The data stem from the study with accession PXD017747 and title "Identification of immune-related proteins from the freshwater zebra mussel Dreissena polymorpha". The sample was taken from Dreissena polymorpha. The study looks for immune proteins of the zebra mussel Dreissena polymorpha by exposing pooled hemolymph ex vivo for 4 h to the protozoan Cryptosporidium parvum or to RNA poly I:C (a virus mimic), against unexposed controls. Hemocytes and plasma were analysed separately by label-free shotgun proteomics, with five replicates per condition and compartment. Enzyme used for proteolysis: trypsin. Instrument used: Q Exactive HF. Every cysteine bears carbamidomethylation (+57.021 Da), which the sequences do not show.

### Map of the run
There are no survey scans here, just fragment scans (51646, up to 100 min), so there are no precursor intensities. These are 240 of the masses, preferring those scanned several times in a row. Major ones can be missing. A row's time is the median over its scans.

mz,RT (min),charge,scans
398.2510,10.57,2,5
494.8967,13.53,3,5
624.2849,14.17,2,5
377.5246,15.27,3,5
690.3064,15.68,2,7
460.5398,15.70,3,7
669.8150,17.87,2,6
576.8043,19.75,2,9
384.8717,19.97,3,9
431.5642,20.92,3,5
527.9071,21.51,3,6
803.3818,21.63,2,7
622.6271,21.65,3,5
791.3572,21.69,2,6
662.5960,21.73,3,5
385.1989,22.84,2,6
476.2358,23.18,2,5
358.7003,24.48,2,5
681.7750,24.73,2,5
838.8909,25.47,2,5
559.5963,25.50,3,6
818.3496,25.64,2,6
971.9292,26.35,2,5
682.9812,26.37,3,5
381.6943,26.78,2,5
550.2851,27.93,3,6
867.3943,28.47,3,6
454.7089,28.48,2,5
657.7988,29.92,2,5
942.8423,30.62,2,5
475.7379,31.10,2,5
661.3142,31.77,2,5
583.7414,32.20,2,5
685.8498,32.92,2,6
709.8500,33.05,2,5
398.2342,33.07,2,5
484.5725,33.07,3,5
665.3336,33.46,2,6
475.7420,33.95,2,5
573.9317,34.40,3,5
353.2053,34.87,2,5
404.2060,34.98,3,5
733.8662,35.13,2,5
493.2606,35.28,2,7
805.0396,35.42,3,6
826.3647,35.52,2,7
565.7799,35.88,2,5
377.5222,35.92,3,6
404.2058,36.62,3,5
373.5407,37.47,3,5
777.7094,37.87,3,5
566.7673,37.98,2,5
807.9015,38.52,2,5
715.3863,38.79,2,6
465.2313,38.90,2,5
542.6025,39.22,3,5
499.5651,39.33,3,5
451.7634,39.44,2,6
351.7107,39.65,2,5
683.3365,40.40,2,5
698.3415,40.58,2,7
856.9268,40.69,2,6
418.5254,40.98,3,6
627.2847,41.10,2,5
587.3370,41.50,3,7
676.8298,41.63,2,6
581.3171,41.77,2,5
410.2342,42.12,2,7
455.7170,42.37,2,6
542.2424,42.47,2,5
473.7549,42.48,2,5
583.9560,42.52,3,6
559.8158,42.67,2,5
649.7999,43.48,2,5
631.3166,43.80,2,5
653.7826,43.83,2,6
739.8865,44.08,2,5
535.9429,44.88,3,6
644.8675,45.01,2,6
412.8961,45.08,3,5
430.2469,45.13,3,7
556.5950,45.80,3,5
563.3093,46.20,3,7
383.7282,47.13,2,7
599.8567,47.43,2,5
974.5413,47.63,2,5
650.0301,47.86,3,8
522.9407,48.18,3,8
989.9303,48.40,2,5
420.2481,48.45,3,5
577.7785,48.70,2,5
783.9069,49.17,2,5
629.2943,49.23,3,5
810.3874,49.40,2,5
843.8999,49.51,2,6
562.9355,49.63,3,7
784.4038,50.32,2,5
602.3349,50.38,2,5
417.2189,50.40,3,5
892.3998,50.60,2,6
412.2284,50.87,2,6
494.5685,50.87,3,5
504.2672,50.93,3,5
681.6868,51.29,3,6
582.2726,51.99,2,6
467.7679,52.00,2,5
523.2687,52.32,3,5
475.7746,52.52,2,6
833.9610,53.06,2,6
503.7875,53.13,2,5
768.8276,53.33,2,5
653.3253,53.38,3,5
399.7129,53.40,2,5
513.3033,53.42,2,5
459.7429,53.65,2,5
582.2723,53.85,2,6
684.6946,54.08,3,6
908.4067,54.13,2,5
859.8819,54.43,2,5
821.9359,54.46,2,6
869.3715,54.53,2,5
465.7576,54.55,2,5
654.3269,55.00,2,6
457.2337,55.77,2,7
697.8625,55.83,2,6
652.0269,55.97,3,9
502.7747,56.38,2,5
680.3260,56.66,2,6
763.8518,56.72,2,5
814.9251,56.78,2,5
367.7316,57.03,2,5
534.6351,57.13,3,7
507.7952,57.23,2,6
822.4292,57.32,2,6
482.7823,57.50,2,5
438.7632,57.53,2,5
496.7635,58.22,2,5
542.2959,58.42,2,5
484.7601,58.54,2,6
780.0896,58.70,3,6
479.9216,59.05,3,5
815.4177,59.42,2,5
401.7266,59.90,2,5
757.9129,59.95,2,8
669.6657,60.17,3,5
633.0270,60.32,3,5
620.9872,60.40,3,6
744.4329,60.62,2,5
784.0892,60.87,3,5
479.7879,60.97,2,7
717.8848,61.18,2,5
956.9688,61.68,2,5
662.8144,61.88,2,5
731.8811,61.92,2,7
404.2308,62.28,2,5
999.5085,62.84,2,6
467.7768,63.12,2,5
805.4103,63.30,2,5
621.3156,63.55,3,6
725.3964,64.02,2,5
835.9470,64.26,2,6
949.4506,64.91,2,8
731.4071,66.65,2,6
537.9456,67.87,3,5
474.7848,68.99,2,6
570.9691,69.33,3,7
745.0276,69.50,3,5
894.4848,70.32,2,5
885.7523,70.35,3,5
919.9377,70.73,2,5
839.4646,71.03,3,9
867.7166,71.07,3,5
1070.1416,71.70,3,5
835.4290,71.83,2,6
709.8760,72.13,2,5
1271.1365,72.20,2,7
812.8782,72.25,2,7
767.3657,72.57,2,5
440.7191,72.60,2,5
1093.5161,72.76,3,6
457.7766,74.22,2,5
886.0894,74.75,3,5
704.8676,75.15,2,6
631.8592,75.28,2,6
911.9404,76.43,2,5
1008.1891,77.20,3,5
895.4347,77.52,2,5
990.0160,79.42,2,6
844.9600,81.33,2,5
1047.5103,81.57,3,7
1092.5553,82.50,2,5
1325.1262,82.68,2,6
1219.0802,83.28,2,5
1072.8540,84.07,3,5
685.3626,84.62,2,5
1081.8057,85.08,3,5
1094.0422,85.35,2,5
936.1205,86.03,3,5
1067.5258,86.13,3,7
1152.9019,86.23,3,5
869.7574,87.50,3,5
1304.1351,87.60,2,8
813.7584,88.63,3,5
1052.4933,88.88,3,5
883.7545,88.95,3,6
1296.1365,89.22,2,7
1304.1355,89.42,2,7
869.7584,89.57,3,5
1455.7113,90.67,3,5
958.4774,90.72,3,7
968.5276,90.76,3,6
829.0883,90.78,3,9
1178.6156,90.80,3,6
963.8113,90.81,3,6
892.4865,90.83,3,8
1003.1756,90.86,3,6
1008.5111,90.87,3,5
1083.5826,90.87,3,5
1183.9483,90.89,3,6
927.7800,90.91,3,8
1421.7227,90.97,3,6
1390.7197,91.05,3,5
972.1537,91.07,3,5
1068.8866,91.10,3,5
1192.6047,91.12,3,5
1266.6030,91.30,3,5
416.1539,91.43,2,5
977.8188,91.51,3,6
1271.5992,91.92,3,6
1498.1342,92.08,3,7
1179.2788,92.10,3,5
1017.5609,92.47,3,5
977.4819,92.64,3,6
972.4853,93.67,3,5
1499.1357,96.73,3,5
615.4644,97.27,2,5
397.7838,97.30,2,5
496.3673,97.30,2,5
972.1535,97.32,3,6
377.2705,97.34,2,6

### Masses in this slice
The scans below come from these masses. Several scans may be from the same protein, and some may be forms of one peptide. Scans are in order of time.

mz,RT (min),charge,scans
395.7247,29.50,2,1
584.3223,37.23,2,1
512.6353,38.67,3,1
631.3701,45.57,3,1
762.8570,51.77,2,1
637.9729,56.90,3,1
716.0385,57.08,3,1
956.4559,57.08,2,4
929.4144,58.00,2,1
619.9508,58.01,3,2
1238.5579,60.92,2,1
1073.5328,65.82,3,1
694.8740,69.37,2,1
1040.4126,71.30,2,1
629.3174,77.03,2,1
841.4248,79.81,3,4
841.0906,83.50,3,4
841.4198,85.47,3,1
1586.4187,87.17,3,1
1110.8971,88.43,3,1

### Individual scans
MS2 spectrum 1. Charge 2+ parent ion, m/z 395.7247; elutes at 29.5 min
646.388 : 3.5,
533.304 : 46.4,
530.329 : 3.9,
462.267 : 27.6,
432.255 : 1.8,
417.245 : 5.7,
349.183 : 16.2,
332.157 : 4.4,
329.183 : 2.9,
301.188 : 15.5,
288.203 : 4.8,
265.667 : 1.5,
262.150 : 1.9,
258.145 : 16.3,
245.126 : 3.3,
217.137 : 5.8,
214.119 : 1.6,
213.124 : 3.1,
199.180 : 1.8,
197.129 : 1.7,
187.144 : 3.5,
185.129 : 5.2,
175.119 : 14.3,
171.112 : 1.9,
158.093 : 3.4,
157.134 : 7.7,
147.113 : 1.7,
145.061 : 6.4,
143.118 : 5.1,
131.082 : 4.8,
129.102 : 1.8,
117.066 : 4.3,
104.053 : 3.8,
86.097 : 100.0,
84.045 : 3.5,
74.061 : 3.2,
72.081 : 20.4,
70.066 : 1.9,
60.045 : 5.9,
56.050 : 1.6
Fragment annotation:
mz,ion
175.119,y1
262.150,y2
349.183,y3
462.267,y4
533.304,y5
646.388,y6
145.061,b2
258.145,b3
329.183,b4
158.093,y1-NH3
245.126,y2-NH3
332.157,y3-NH3
60.045,a1
117.066,a2
301.188,a4
143.118,int GL-CO
157.134,int LA-CO
171.112,int GL
185.129,int LA
86.097,imm. L/I
Peptide: SGLALSSR (0.99)
Source protein: a variant or close relative of Uncharacterized protein (DPMN_076850, A0A9D4BMS3)

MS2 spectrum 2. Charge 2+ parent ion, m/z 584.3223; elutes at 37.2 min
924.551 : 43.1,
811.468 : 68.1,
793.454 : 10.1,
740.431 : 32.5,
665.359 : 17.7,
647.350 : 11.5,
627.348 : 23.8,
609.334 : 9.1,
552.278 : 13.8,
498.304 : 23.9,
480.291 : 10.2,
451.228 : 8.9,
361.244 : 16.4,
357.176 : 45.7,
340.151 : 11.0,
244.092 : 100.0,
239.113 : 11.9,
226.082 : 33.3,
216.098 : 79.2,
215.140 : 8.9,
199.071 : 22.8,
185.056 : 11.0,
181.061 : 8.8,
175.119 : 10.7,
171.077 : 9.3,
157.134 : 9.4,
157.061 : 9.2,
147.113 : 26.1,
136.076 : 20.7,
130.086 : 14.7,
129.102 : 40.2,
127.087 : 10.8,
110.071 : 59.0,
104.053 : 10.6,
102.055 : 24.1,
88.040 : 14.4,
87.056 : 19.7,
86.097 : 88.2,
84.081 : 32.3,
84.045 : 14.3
Fragment annotation:
mz,ion
147.113,y1
361.244,y3
498.304,y4
627.348,y5
740.431,y6
811.468,y7
924.551,y8
244.092,b2
357.176,b3
129.102,y1-H2O
130.086,y1-NH3
480.291,y4-H2O
609.334,y5-H2O
793.454,y7-H2O
226.082,b2-H2O
340.151,b3-NH3
87.056,a1
216.098,a2
215.140,int TL
239.113,int HT
451.228,int ALEH
84.045,imm. E-H2O
84.081,imm. K-NH3
86.097,imm. L/I
102.055,imm. E
110.071,imm. H
Peptide: NELALEHTLK (0.99)
Source protein: Uncharacterized protein (DPMN_141374, A0A9D4JHL0)

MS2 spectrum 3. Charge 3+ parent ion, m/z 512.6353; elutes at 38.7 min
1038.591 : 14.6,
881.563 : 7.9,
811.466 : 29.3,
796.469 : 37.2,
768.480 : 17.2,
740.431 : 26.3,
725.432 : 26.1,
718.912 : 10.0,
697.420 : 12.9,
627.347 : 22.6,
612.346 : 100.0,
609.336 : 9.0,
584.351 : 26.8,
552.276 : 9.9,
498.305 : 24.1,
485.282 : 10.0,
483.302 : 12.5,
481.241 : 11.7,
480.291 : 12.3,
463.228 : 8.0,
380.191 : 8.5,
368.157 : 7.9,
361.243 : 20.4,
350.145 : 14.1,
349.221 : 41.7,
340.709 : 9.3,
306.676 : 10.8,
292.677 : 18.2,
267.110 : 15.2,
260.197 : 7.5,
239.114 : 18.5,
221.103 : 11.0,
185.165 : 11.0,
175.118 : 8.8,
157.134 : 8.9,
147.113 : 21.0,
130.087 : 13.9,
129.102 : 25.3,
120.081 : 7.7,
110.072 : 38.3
Against scan 2, the neutral mass is about 368.25 Da heavier. The peaks in common include that scan's y1, y3, y4, y5, y6 and y7. Shifted by that mass: scan 2's b2 to 612.346 (b5 here), b3 to 725.432 (b6 here).
Fragment annotation:
mz,ion
147.113,y1
260.197,y2
361.243,y3
498.305,y4
627.347,y5
740.431,y6
811.466,y7
718.912,y12²⁺
483.302,b4
612.346,b5
306.676,b5²⁺
725.432,b6
796.469,b7
1038.591,b9
129.102,y1-H2O
130.087,y1-NH3
480.291,y4-H2O
609.336,y5-H2O
185.165,a2
584.351,a5
221.103,int HT-H2O
239.114,int HT
267.110,int EH
350.145,int EHT-H2O
368.157,int EHT
380.191,int LEH
481.241,int LEHT
110.072,imm. H
Peptide: VIRNELALEHTLK (0.70) / VLRNELALEHTLK (0.30)
These differ only by I and L, which have the same mass.
Source protein: Uncharacterized protein (DPMN_141374, A0A9D4JHL0)

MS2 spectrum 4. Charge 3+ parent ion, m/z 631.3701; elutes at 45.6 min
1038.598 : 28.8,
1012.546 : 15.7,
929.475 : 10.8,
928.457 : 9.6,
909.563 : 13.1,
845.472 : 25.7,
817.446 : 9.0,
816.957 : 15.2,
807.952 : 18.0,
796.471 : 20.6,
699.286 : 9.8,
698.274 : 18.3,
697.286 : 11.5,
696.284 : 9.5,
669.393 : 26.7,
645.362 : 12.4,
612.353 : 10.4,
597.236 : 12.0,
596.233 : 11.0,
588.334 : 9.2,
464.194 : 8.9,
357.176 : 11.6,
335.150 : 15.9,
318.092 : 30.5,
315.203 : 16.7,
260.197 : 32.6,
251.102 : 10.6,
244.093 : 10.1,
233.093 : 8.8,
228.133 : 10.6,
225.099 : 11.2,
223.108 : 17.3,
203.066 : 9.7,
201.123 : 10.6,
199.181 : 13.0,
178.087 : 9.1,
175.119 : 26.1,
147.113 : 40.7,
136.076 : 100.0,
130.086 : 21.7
Fragment annotation:
mz,ion
147.113,y1
260.197,y2
612.353,b5
796.471,b7
909.563,b8
1038.598,b9
588.334,b10²⁺
816.957,b14²⁺
130.086,y1-NH3
807.952,b14-H2O²⁺
357.176,int NEL
Peptide: VIRNELALEHTLKDIK (0.90)
Source protein: Uncharacterized protein (DPMN_141374, A0A9D4JHL0)

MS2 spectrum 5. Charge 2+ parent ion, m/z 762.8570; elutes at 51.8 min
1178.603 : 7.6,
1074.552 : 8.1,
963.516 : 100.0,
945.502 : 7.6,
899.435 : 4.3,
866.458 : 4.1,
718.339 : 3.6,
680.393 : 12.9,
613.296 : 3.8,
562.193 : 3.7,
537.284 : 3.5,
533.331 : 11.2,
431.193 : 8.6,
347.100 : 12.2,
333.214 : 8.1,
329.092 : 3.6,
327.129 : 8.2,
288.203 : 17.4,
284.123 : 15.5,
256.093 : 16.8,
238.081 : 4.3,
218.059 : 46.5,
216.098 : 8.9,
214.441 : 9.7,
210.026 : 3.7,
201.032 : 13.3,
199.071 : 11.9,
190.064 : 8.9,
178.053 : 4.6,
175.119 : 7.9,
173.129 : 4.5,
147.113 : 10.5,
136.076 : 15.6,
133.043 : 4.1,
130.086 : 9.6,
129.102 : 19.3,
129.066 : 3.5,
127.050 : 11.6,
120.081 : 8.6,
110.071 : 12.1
Fragment annotation:
mz,ion
147.113,y1
333.214,y3
533.331,y5
680.393,y6
866.458,y8
963.516,y9
1178.603,y11
218.059,b2
347.100,b3
562.193,b5
129.102,y1-H2O
130.086,y1-NH3
945.502,y9-H2O
1074.552,y10-NH3
537.284,y10-H2O²⁺
329.092,b3-H2O
190.064,a2
216.098,int SQ
284.123,int PGE
431.193,int PGEF
120.081,imm. F
133.043,imm. C(cam)
Peptide: GCESQPGEFSLSVK (0.99)
Source protein: Growth factor receptor-bound protein 2 (DPMN_030915, A0A9D4RHJ1)

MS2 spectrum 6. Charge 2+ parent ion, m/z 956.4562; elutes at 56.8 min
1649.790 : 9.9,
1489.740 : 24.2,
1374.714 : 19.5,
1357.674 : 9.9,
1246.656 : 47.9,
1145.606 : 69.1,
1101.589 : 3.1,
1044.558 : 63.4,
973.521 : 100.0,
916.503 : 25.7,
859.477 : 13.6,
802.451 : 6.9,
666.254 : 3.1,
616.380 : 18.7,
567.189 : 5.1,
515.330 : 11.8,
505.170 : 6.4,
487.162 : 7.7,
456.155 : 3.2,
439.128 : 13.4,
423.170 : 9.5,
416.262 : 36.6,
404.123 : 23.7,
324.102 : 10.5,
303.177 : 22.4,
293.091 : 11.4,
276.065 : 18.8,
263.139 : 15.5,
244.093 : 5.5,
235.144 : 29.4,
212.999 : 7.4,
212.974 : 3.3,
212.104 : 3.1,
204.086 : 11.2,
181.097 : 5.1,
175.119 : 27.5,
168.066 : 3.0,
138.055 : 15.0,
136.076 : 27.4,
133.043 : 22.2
Fragment annotation:
mz,ion
175.119,y1
303.177,y2
416.262,y3
515.330,y4
616.380,y5
802.451,y6
859.477,y7
916.503,y8
973.521,y9
1044.558,y10
1145.606,y11
1246.656,y12
1374.714,y13
1489.740,y14
263.139,b2
423.170,b3
666.254,b5
1357.674,y13-NH3
235.144,a2
244.093,int DQ
276.065,int CD
324.102,int YC
404.123,int CDQ
439.128,int YCD
505.170,int CDQT
567.189,int YCDQ
133.043,imm. C(cam)
136.076,imm. Y
Peptide: VYCDQTTAGGGWTVIQR (0.99)
Source protein: Fibrinogen C-terminal domain-containing protein (DPMN_008971, A0A9D4RXT6)

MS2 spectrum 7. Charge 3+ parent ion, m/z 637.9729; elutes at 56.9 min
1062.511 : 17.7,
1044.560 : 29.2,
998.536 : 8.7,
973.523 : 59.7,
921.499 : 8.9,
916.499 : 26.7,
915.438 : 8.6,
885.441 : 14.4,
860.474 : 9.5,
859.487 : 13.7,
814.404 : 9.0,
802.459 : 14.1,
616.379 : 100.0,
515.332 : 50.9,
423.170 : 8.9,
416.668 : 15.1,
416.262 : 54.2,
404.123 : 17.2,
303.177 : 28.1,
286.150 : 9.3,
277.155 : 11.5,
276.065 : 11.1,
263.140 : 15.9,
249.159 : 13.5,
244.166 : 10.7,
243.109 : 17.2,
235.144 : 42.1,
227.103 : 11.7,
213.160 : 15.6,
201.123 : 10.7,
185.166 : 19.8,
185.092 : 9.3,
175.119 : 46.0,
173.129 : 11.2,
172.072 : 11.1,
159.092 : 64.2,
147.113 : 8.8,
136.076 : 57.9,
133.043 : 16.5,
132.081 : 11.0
Same neutral mass as scan 6, at another charge and at about the same time. The peaks in common include that scan's y3, y4, y5, y6, y7, y8, y9 and y10.
Fragment annotation:
mz,ion
175.119,y1
303.177,y2
416.262,y3
515.332,y4
616.379,y5
802.459,y6
859.487,y7
916.499,y8
973.523,y9
1044.560,y10
263.140,b2
423.170,b3
286.150,y2-NH3
235.144,a2
172.072,int GGG
173.129,int TV-CO
185.166,int VI-CO
201.123,int TV
213.160,int VI
243.109,int AGGG
276.065,int CD
404.123,int CDQ
133.043,imm. C(cam)
136.076,imm. Y
159.092,imm. W
Peptide: VYCDQTTAGGGWTVIQR (0.99)
Source protein: Fibrinogen C-terminal domain-containing protein (DPMN_008971, A0A9D4RXT6)

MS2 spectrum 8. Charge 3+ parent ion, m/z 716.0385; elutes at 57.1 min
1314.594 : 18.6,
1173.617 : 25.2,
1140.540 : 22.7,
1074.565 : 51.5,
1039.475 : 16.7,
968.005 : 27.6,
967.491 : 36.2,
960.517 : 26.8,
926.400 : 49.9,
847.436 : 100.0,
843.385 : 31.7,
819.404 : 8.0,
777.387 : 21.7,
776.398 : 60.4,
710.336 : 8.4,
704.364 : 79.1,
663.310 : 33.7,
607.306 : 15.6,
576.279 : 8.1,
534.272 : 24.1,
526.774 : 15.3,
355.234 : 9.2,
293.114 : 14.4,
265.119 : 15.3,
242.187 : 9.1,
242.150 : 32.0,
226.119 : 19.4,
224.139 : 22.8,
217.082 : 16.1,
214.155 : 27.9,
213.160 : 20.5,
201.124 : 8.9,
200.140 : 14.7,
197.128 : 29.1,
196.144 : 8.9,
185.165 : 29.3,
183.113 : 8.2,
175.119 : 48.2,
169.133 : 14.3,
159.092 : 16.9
Fragment annotation:
mz,ion
175.119,y1
534.272,y4
663.310,y5
776.398,y6
847.436,y7
960.517,y8
1074.565,y9
242.187,b2
843.385,b7
526.774,b9-H2O²⁺
214.155,int LQ-CO
242.150,int LQ
Peptide: KLQDENDKVNIAIEVMER picked at isotope +2 (0.98)
Source protein: a variant or close relative of Uncharacterized protein (DPMN_141374, A0A9D4JHL0)

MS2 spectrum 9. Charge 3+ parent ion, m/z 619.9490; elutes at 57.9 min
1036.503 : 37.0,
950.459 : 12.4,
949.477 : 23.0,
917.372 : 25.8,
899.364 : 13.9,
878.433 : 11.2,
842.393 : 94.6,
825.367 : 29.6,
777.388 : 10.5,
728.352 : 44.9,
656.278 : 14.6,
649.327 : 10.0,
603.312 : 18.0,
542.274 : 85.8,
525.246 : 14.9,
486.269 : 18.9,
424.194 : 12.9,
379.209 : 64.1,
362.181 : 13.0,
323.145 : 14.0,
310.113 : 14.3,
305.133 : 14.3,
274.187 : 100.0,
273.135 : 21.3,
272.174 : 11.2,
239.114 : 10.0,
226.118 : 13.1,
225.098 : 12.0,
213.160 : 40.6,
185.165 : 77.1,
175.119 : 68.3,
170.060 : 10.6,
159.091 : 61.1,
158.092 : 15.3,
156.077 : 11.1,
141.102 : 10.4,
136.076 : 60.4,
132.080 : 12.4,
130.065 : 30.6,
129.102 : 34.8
Fragment annotation:
mz,ion
175.119,y1
379.209,y3
542.274,y4
728.352,y5
842.393,y6
323.145,b3
424.194,b4
917.372,b9
362.181,y3-NH3
525.246,y4-NH3
825.367,y6-NH3
305.133,b3-H2O
656.278,b6-H2O
899.364,b9-H2O
158.092,a2
239.114,int HT
136.076,imm. Y
159.091,imm. W
Peptide: GQHTSYADGVNWYGFR (0.99)
Source protein: Fibrinogen C-terminal domain-containing protein (DPMN_008971, A0A9D4RXT6)

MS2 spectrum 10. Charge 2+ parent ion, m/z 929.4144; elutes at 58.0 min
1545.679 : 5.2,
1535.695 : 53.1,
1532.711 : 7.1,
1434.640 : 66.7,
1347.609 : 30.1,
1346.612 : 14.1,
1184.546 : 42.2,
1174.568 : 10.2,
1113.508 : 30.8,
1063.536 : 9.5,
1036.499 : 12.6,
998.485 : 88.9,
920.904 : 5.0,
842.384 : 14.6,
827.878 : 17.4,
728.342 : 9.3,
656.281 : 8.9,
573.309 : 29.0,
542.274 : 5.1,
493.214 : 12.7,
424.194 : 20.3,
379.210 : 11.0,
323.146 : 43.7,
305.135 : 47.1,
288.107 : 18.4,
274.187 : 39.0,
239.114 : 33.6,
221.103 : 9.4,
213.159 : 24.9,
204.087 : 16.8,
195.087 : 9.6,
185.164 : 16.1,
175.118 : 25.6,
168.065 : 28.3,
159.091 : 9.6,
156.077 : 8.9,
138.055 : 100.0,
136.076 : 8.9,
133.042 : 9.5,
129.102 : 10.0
Same neutral mass as scan 9, at another charge and at about the same time. Shared peaks include scan 9's b3, b4, y1, y3, y4, y5 and y6.
Fragment annotation:
mz,ion
175.118,y1
379.210,y3
542.274,y4
728.342,y5
842.384,y6
998.485,y8
1113.508,y9
1184.546,y10
1347.609,y11
1434.640,y12
1535.695,y13
323.146,b3
424.194,b4
827.878,y14-H2O²⁺
305.135,b3-H2O
493.214,b5-H2O
656.281,b6-H2O
920.904,parent-NH3²⁺
221.103,int HT-H2O
239.114,int HT
136.076,imm. Y
159.091,imm. W
Peptide: GQHTSYADGVNWYGFR (0.90)
Source protein: Fibrinogen C-terminal domain-containing protein (DPMN_008971, A0A9D4RXT6)

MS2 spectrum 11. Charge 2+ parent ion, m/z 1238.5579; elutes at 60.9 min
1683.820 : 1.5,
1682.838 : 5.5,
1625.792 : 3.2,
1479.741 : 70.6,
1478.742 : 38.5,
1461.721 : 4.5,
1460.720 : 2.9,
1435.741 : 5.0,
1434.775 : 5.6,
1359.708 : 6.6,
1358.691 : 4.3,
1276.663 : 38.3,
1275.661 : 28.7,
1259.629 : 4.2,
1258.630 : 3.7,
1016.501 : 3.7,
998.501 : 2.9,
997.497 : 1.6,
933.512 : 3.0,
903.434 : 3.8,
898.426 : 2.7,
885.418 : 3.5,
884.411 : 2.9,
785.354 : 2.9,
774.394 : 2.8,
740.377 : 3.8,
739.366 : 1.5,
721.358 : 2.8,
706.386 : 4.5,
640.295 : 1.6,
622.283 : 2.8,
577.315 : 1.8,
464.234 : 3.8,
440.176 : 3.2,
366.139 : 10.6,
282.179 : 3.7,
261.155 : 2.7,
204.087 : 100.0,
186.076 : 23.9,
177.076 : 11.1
Fragment annotation:
mz,ion
261.155,y2
739.366,b6
282.179,b3-H2O
721.358,b6-H2O
884.411,b7-H2O
997.497,b8-H2O
186.076,HexNAc-H2O
204.087,HexNAc
366.139,HexHexNAc
1275.661,Y0
1478.742,Y1
1276.663,Y0+i
Peptide: VTVYFEYLNK plus an N-glycan near 1200 Da; its composition is open (0.90)
Source protein: Uncharacterized protein (DPMN_128609, A0A9D4JXK4)

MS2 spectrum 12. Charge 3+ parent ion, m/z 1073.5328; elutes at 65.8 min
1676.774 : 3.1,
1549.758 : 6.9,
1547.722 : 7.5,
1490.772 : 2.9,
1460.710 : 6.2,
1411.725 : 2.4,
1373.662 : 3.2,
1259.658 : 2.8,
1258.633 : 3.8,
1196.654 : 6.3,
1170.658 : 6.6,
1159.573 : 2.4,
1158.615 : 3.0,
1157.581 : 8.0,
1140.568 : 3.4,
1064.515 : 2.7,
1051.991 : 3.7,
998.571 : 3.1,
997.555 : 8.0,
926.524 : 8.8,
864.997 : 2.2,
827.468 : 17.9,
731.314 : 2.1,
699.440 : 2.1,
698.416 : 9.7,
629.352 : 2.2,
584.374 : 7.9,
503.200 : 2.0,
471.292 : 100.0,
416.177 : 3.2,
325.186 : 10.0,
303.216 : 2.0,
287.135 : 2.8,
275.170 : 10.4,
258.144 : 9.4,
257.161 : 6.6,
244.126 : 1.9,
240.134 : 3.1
Fragment annotation: nothing assigned
Peptide: unknown

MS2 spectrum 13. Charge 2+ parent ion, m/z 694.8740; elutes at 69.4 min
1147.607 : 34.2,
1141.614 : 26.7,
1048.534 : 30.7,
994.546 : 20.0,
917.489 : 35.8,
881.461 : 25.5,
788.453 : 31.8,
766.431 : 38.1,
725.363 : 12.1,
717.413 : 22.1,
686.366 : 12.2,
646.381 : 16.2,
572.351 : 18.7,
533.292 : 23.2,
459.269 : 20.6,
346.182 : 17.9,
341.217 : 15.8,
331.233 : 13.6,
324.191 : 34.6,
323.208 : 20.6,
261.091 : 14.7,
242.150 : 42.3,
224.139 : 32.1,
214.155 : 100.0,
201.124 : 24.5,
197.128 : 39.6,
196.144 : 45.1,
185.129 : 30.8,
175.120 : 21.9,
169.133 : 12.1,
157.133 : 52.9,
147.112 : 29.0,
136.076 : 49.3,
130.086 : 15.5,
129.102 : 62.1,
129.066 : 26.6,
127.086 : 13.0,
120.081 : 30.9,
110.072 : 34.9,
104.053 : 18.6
Fragment annotation:
mz,ion
147.112,y1
331.233,y3
533.292,y5
646.381,y6
717.413,y7
788.453,y8
917.489,y9
1048.534,y10
1147.607,y11
242.150,b2
341.217,b3
129.102,y1-H2O
130.086,y1-NH3
224.139,b2-H2O
323.208,b3-H2O
324.191,b3-NH3
725.363,b7-H2O
214.155,a2
686.366,parent-NH3²⁺
157.133,int AL-CO
185.129,int AL
201.124,int LS
261.091,int ME
104.053,imm. M
Peptide: QIVMEAALSDAIK (0.99)
Source protein: Uncharacterized protein (DPMN_141374, A0A9D4JHL0)

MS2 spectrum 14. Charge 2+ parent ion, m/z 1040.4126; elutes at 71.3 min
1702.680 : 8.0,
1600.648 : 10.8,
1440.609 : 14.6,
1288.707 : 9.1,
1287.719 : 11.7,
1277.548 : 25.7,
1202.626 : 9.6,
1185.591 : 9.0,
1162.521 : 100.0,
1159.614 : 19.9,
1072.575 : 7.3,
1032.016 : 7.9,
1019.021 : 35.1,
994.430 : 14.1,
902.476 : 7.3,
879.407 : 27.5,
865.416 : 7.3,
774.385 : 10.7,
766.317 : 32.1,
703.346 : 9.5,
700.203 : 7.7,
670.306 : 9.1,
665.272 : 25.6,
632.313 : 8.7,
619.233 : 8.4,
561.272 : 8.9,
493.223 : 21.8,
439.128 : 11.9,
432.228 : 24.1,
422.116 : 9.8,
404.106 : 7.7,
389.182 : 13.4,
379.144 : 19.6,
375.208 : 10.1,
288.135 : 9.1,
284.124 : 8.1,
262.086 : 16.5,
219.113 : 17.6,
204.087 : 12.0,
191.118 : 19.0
Fragment annotation:
mz,ion
493.223,y3
665.272,y5
766.317,y6
879.407,y7
994.430,y8
1162.521,y10
1277.548,y11
1440.609,y12
1600.648,y13
219.113,b2
379.144,b3
191.118,a2
262.086,int CT
284.124,int DPA
404.106,int CTC-H2O
422.116,int CTC
439.128,int CYD
Peptide: AFCTCYDPADITGDCWK (0.99)
Source protein: Uncharacterized protein (DPMN_076850, A0A9D4BMS3)

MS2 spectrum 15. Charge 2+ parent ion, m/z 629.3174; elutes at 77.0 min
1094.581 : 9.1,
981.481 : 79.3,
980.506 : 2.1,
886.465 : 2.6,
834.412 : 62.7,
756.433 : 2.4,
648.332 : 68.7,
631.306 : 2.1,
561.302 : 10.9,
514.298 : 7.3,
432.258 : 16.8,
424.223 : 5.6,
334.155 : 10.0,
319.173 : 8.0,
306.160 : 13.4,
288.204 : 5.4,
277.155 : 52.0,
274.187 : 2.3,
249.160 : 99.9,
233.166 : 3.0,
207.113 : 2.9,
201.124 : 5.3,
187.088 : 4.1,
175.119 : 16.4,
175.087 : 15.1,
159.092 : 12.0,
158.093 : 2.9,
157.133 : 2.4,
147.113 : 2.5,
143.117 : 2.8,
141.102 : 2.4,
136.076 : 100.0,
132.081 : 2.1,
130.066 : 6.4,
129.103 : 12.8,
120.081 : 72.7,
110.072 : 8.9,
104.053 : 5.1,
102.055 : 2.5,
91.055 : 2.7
Fragment annotation:
mz,ion
175.119,y1
319.173,y3
432.258,y4
561.302,y5
648.332,y6
834.412,y7
981.481,y8
277.155,b2
424.223,b3
158.093,y1-NH3
631.306,y6-NH3
249.160,a2
306.160,int FW-CO
334.155,int FW
102.055,imm. E
120.081,imm. F
136.076,imm. Y
159.092,imm. W
Peptide: YLFWSELGSR (0.99)
Source protein: Uncharacterized protein (DPMN_031694, A0A9D4RJK0)

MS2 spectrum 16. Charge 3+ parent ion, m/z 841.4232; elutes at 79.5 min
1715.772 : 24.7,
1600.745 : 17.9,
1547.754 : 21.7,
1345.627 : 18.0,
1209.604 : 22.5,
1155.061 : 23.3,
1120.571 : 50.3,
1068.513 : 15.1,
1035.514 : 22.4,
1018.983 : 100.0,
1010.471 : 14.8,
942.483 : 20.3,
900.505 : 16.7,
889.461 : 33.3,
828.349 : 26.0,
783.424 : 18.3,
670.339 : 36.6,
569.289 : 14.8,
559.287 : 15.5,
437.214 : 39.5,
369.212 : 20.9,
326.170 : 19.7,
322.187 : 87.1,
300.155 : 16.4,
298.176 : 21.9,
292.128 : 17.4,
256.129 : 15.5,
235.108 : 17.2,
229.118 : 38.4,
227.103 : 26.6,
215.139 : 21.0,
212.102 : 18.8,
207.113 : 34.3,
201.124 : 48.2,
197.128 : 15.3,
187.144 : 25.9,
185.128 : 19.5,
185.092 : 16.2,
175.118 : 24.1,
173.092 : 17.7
Fragment annotation:
mz,ion
175.118,y1
322.187,y2
437.214,y3
828.349,y6
1018.983,y16²⁺
1068.513,y17²⁺
215.139,b2
1010.471,y16-NH3²⁺
197.128,b2-H2O
298.176,b3-H2O
369.212,b4-H2O
187.144,a2
Peptide: LTTAVPNELRIELEDFEN[Deamidated]DFR (0.90)
Source protein: Fibrinogen C-terminal domain-containing protein (DPMN_008971, A0A9D4RXT6)

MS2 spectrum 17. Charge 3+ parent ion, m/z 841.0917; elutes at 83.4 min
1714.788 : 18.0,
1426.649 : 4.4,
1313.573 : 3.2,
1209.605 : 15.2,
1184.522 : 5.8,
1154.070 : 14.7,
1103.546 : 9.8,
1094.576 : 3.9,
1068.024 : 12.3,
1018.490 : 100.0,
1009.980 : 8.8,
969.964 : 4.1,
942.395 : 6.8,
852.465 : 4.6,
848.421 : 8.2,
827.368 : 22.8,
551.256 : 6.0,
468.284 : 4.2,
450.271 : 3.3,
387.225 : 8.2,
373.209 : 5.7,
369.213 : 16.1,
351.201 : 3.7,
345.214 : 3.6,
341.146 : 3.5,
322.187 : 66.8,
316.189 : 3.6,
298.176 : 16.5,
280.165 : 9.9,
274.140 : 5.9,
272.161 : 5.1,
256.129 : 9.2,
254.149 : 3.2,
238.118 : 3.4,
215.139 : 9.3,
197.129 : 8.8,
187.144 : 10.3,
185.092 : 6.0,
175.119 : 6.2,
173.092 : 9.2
Against scan 16, the neutral mass is about 0.99 Da lighter. Recurring here: that scan's b2, y1 and y2. Shifted by that mass, divided by the ion's charge: scan 16's y6 to 827.368, y16²⁺ to 1018.490, y17²⁺ to 1068.024.
Fragment annotation:
mz,ion
175.119,y1
322.187,y2
551.256,y4
827.368,y6
942.395,y7
1184.522,y9
1313.573,y10
1426.649,y11
848.421,y13²⁺
969.964,y15²⁺
1018.490,y16²⁺
1068.024,y17²⁺
1103.546,y18²⁺
1154.070,y19²⁺
215.139,b2
316.189,b3
387.225,b4
1009.980,y16-NH3²⁺
197.129,b2-H2O
298.176,b3-H2O
369.213,b4-H2O
468.284,b5-H2O
187.144,a2
173.092,int TA
254.149,int TAV-H2O
256.129,int TTA-H2O
272.161,int TAV
274.140,int TTA
341.146,int PNE
373.209,int TTAV
Peptide: LTTAVPNELRIELEDFENDFR (0.99)
Source protein: Fibrinogen C-terminal domain-containing protein (DPMN_008971, A0A9D4RXT6)

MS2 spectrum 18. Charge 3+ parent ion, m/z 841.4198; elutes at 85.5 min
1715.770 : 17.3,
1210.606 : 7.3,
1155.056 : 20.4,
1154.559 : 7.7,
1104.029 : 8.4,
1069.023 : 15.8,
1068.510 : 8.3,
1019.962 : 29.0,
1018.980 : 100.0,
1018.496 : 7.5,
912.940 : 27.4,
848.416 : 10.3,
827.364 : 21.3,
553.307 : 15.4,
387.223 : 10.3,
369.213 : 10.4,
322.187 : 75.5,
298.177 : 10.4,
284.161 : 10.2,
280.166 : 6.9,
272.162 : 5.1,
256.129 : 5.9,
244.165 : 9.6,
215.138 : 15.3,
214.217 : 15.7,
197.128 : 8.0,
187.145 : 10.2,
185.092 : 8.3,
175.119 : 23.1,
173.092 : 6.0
Same precursor as scan 16, but 6 min later. A modification may sit on another residue here, which would move the fragments between the two sites. Recurring here: that scan's b2, y1, y2, y16²⁺ and y17²⁺.
Fragment annotation:
mz,ion
175.119,y1
322.187,y2
827.364,y6
848.416,y13²⁺
912.940,y14²⁺
1018.980,y16²⁺
1068.510,y17²⁺
1104.029,y18²⁺
1154.559,y19²⁺
215.138,b2
387.223,b4
197.128,b2-H2O
298.177,b3-H2O
369.213,b4-H2O
187.145,a2
173.092,int TA
272.162,int TAV
1155.056,y19²⁺+i
Peptide: LTTAVPN[Deamidated]ELRIELEDFENDFR (0.90)
Source protein: Fibrinogen C-terminal domain-containing protein (DPMN_008971, A0A9D4RXT6)

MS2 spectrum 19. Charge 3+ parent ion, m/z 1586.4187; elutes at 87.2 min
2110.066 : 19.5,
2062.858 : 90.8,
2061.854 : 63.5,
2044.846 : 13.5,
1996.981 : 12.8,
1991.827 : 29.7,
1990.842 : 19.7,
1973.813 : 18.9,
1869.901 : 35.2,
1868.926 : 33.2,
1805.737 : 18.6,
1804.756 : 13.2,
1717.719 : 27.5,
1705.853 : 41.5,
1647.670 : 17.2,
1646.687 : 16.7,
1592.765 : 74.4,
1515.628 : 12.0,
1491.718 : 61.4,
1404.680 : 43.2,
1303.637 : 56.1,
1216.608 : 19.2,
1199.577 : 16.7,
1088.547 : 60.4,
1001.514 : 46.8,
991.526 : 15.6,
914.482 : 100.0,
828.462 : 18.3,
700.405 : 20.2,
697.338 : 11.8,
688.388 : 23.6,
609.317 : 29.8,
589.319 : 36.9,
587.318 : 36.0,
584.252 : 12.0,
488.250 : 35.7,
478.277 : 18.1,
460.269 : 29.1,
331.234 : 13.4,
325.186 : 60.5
Fragment annotation: nothing assigned
Peptide: unknown

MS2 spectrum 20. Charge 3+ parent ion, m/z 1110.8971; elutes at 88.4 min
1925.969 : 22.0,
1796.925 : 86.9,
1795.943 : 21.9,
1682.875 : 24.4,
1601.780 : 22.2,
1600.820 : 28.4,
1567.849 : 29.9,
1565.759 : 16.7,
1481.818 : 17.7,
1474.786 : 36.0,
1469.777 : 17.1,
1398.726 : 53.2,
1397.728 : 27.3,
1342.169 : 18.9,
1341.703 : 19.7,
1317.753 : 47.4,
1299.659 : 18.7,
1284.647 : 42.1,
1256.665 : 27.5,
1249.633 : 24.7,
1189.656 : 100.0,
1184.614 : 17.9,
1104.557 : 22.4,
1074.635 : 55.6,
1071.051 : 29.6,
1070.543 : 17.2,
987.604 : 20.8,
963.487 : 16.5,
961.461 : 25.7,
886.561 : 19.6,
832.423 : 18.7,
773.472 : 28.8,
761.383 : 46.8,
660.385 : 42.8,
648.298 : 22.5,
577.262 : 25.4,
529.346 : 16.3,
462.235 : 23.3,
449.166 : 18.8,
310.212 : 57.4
Fragment annotation: nothing assigned
Peptide: not identified

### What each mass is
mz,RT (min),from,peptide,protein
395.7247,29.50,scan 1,SGLALSSR,a variant or close relative of Uncharacterized protein (A0A9D4BMS3)
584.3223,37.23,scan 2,NELALEHTLK,Uncharacterized protein (A0A9D4JHL0)
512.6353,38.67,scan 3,VIRNELALEHTLK (I or L uncertain),Uncharacterized protein (A0A9D4JHL0)
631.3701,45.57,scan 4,VIRNELALEHTLKDIK,Uncharacterized protein (A0A9D4JHL0)
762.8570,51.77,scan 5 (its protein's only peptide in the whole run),GCESQPGEFSLSVK,Growth factor receptor-bound protein 2 (A0A9D4RHJ1) (rests on one peptide)
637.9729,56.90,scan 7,VYCDQTTAGGGWTVIQR,Fibrinogen C-terminal domain-containing protein (A0A9D4RXT6)
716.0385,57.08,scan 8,KLQDENDKVNIAIEVMER picked at isotope +2,a variant or close relative of Uncharacterized protein (A0A9D4JHL0)
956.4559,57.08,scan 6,VYCDQTTAGGGWTVIQR,Fibrinogen C-terminal domain-containing protein (A0A9D4RXT6)
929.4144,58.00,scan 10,GQHTSYADGVNWYGFR,Fibrinogen C-terminal domain-containing protein (A0A9D4RXT6)
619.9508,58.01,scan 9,GQHTSYADGVNWYGFR,Fibrinogen C-terminal domain-containing protein (A0A9D4RXT6)
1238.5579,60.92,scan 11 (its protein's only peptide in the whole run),VTVYFEYLNK plus an N-glycan near 1200 Da; its composition is open,Uncharacterized protein (A0A9D4JXK4) (rests on one peptide)
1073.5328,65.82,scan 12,unlabelled,-
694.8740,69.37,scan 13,QIVMEAALSDAIK,Uncharacterized protein (A0A9D4JHL0)
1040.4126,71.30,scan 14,AFCTCYDPADITGDCWK,Uncharacterized protein (A0A9D4BMS3)
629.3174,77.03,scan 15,YLFWSELGSR,Uncharacterized protein (A0A9D4RJK0)
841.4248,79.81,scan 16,LTTAVPNELRIELEDFEN[Deamidated]DFR,Fibrinogen C-terminal domain-containing protein (A0A9D4RXT6)
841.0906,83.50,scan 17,LTTAVPNELRIELEDFENDFR,Fibrinogen C-terminal domain-containing protein (A0A9D4RXT6)
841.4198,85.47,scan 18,LTTAVPN[Deamidated]ELRIELEDFENDFR,Fibrinogen C-terminal domain-containing protein (A0A9D4RXT6)
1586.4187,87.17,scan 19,unlabelled,-
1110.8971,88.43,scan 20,unlabelled,-

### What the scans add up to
- Scans 1 and 14: 2 peptides of Uncharacterized protein (DPMN_076850, A0A9D4BMS3) or of its close relatives.
- Scans 2, 3, 4, 8 and 13: 5 peptides of Uncharacterized protein (DPMN_141374, A0A9D4JHL0) or of its close relatives.
- Scans 6, 7, 9, 10, 16, 17 and 18: 3 peptides of Fibrinogen C-terminal domain-containing protein (DPMN_008971, A0A9D4RXT6). These scans cover residues 176-192, 228-248 and 323-338 of its 354 residues.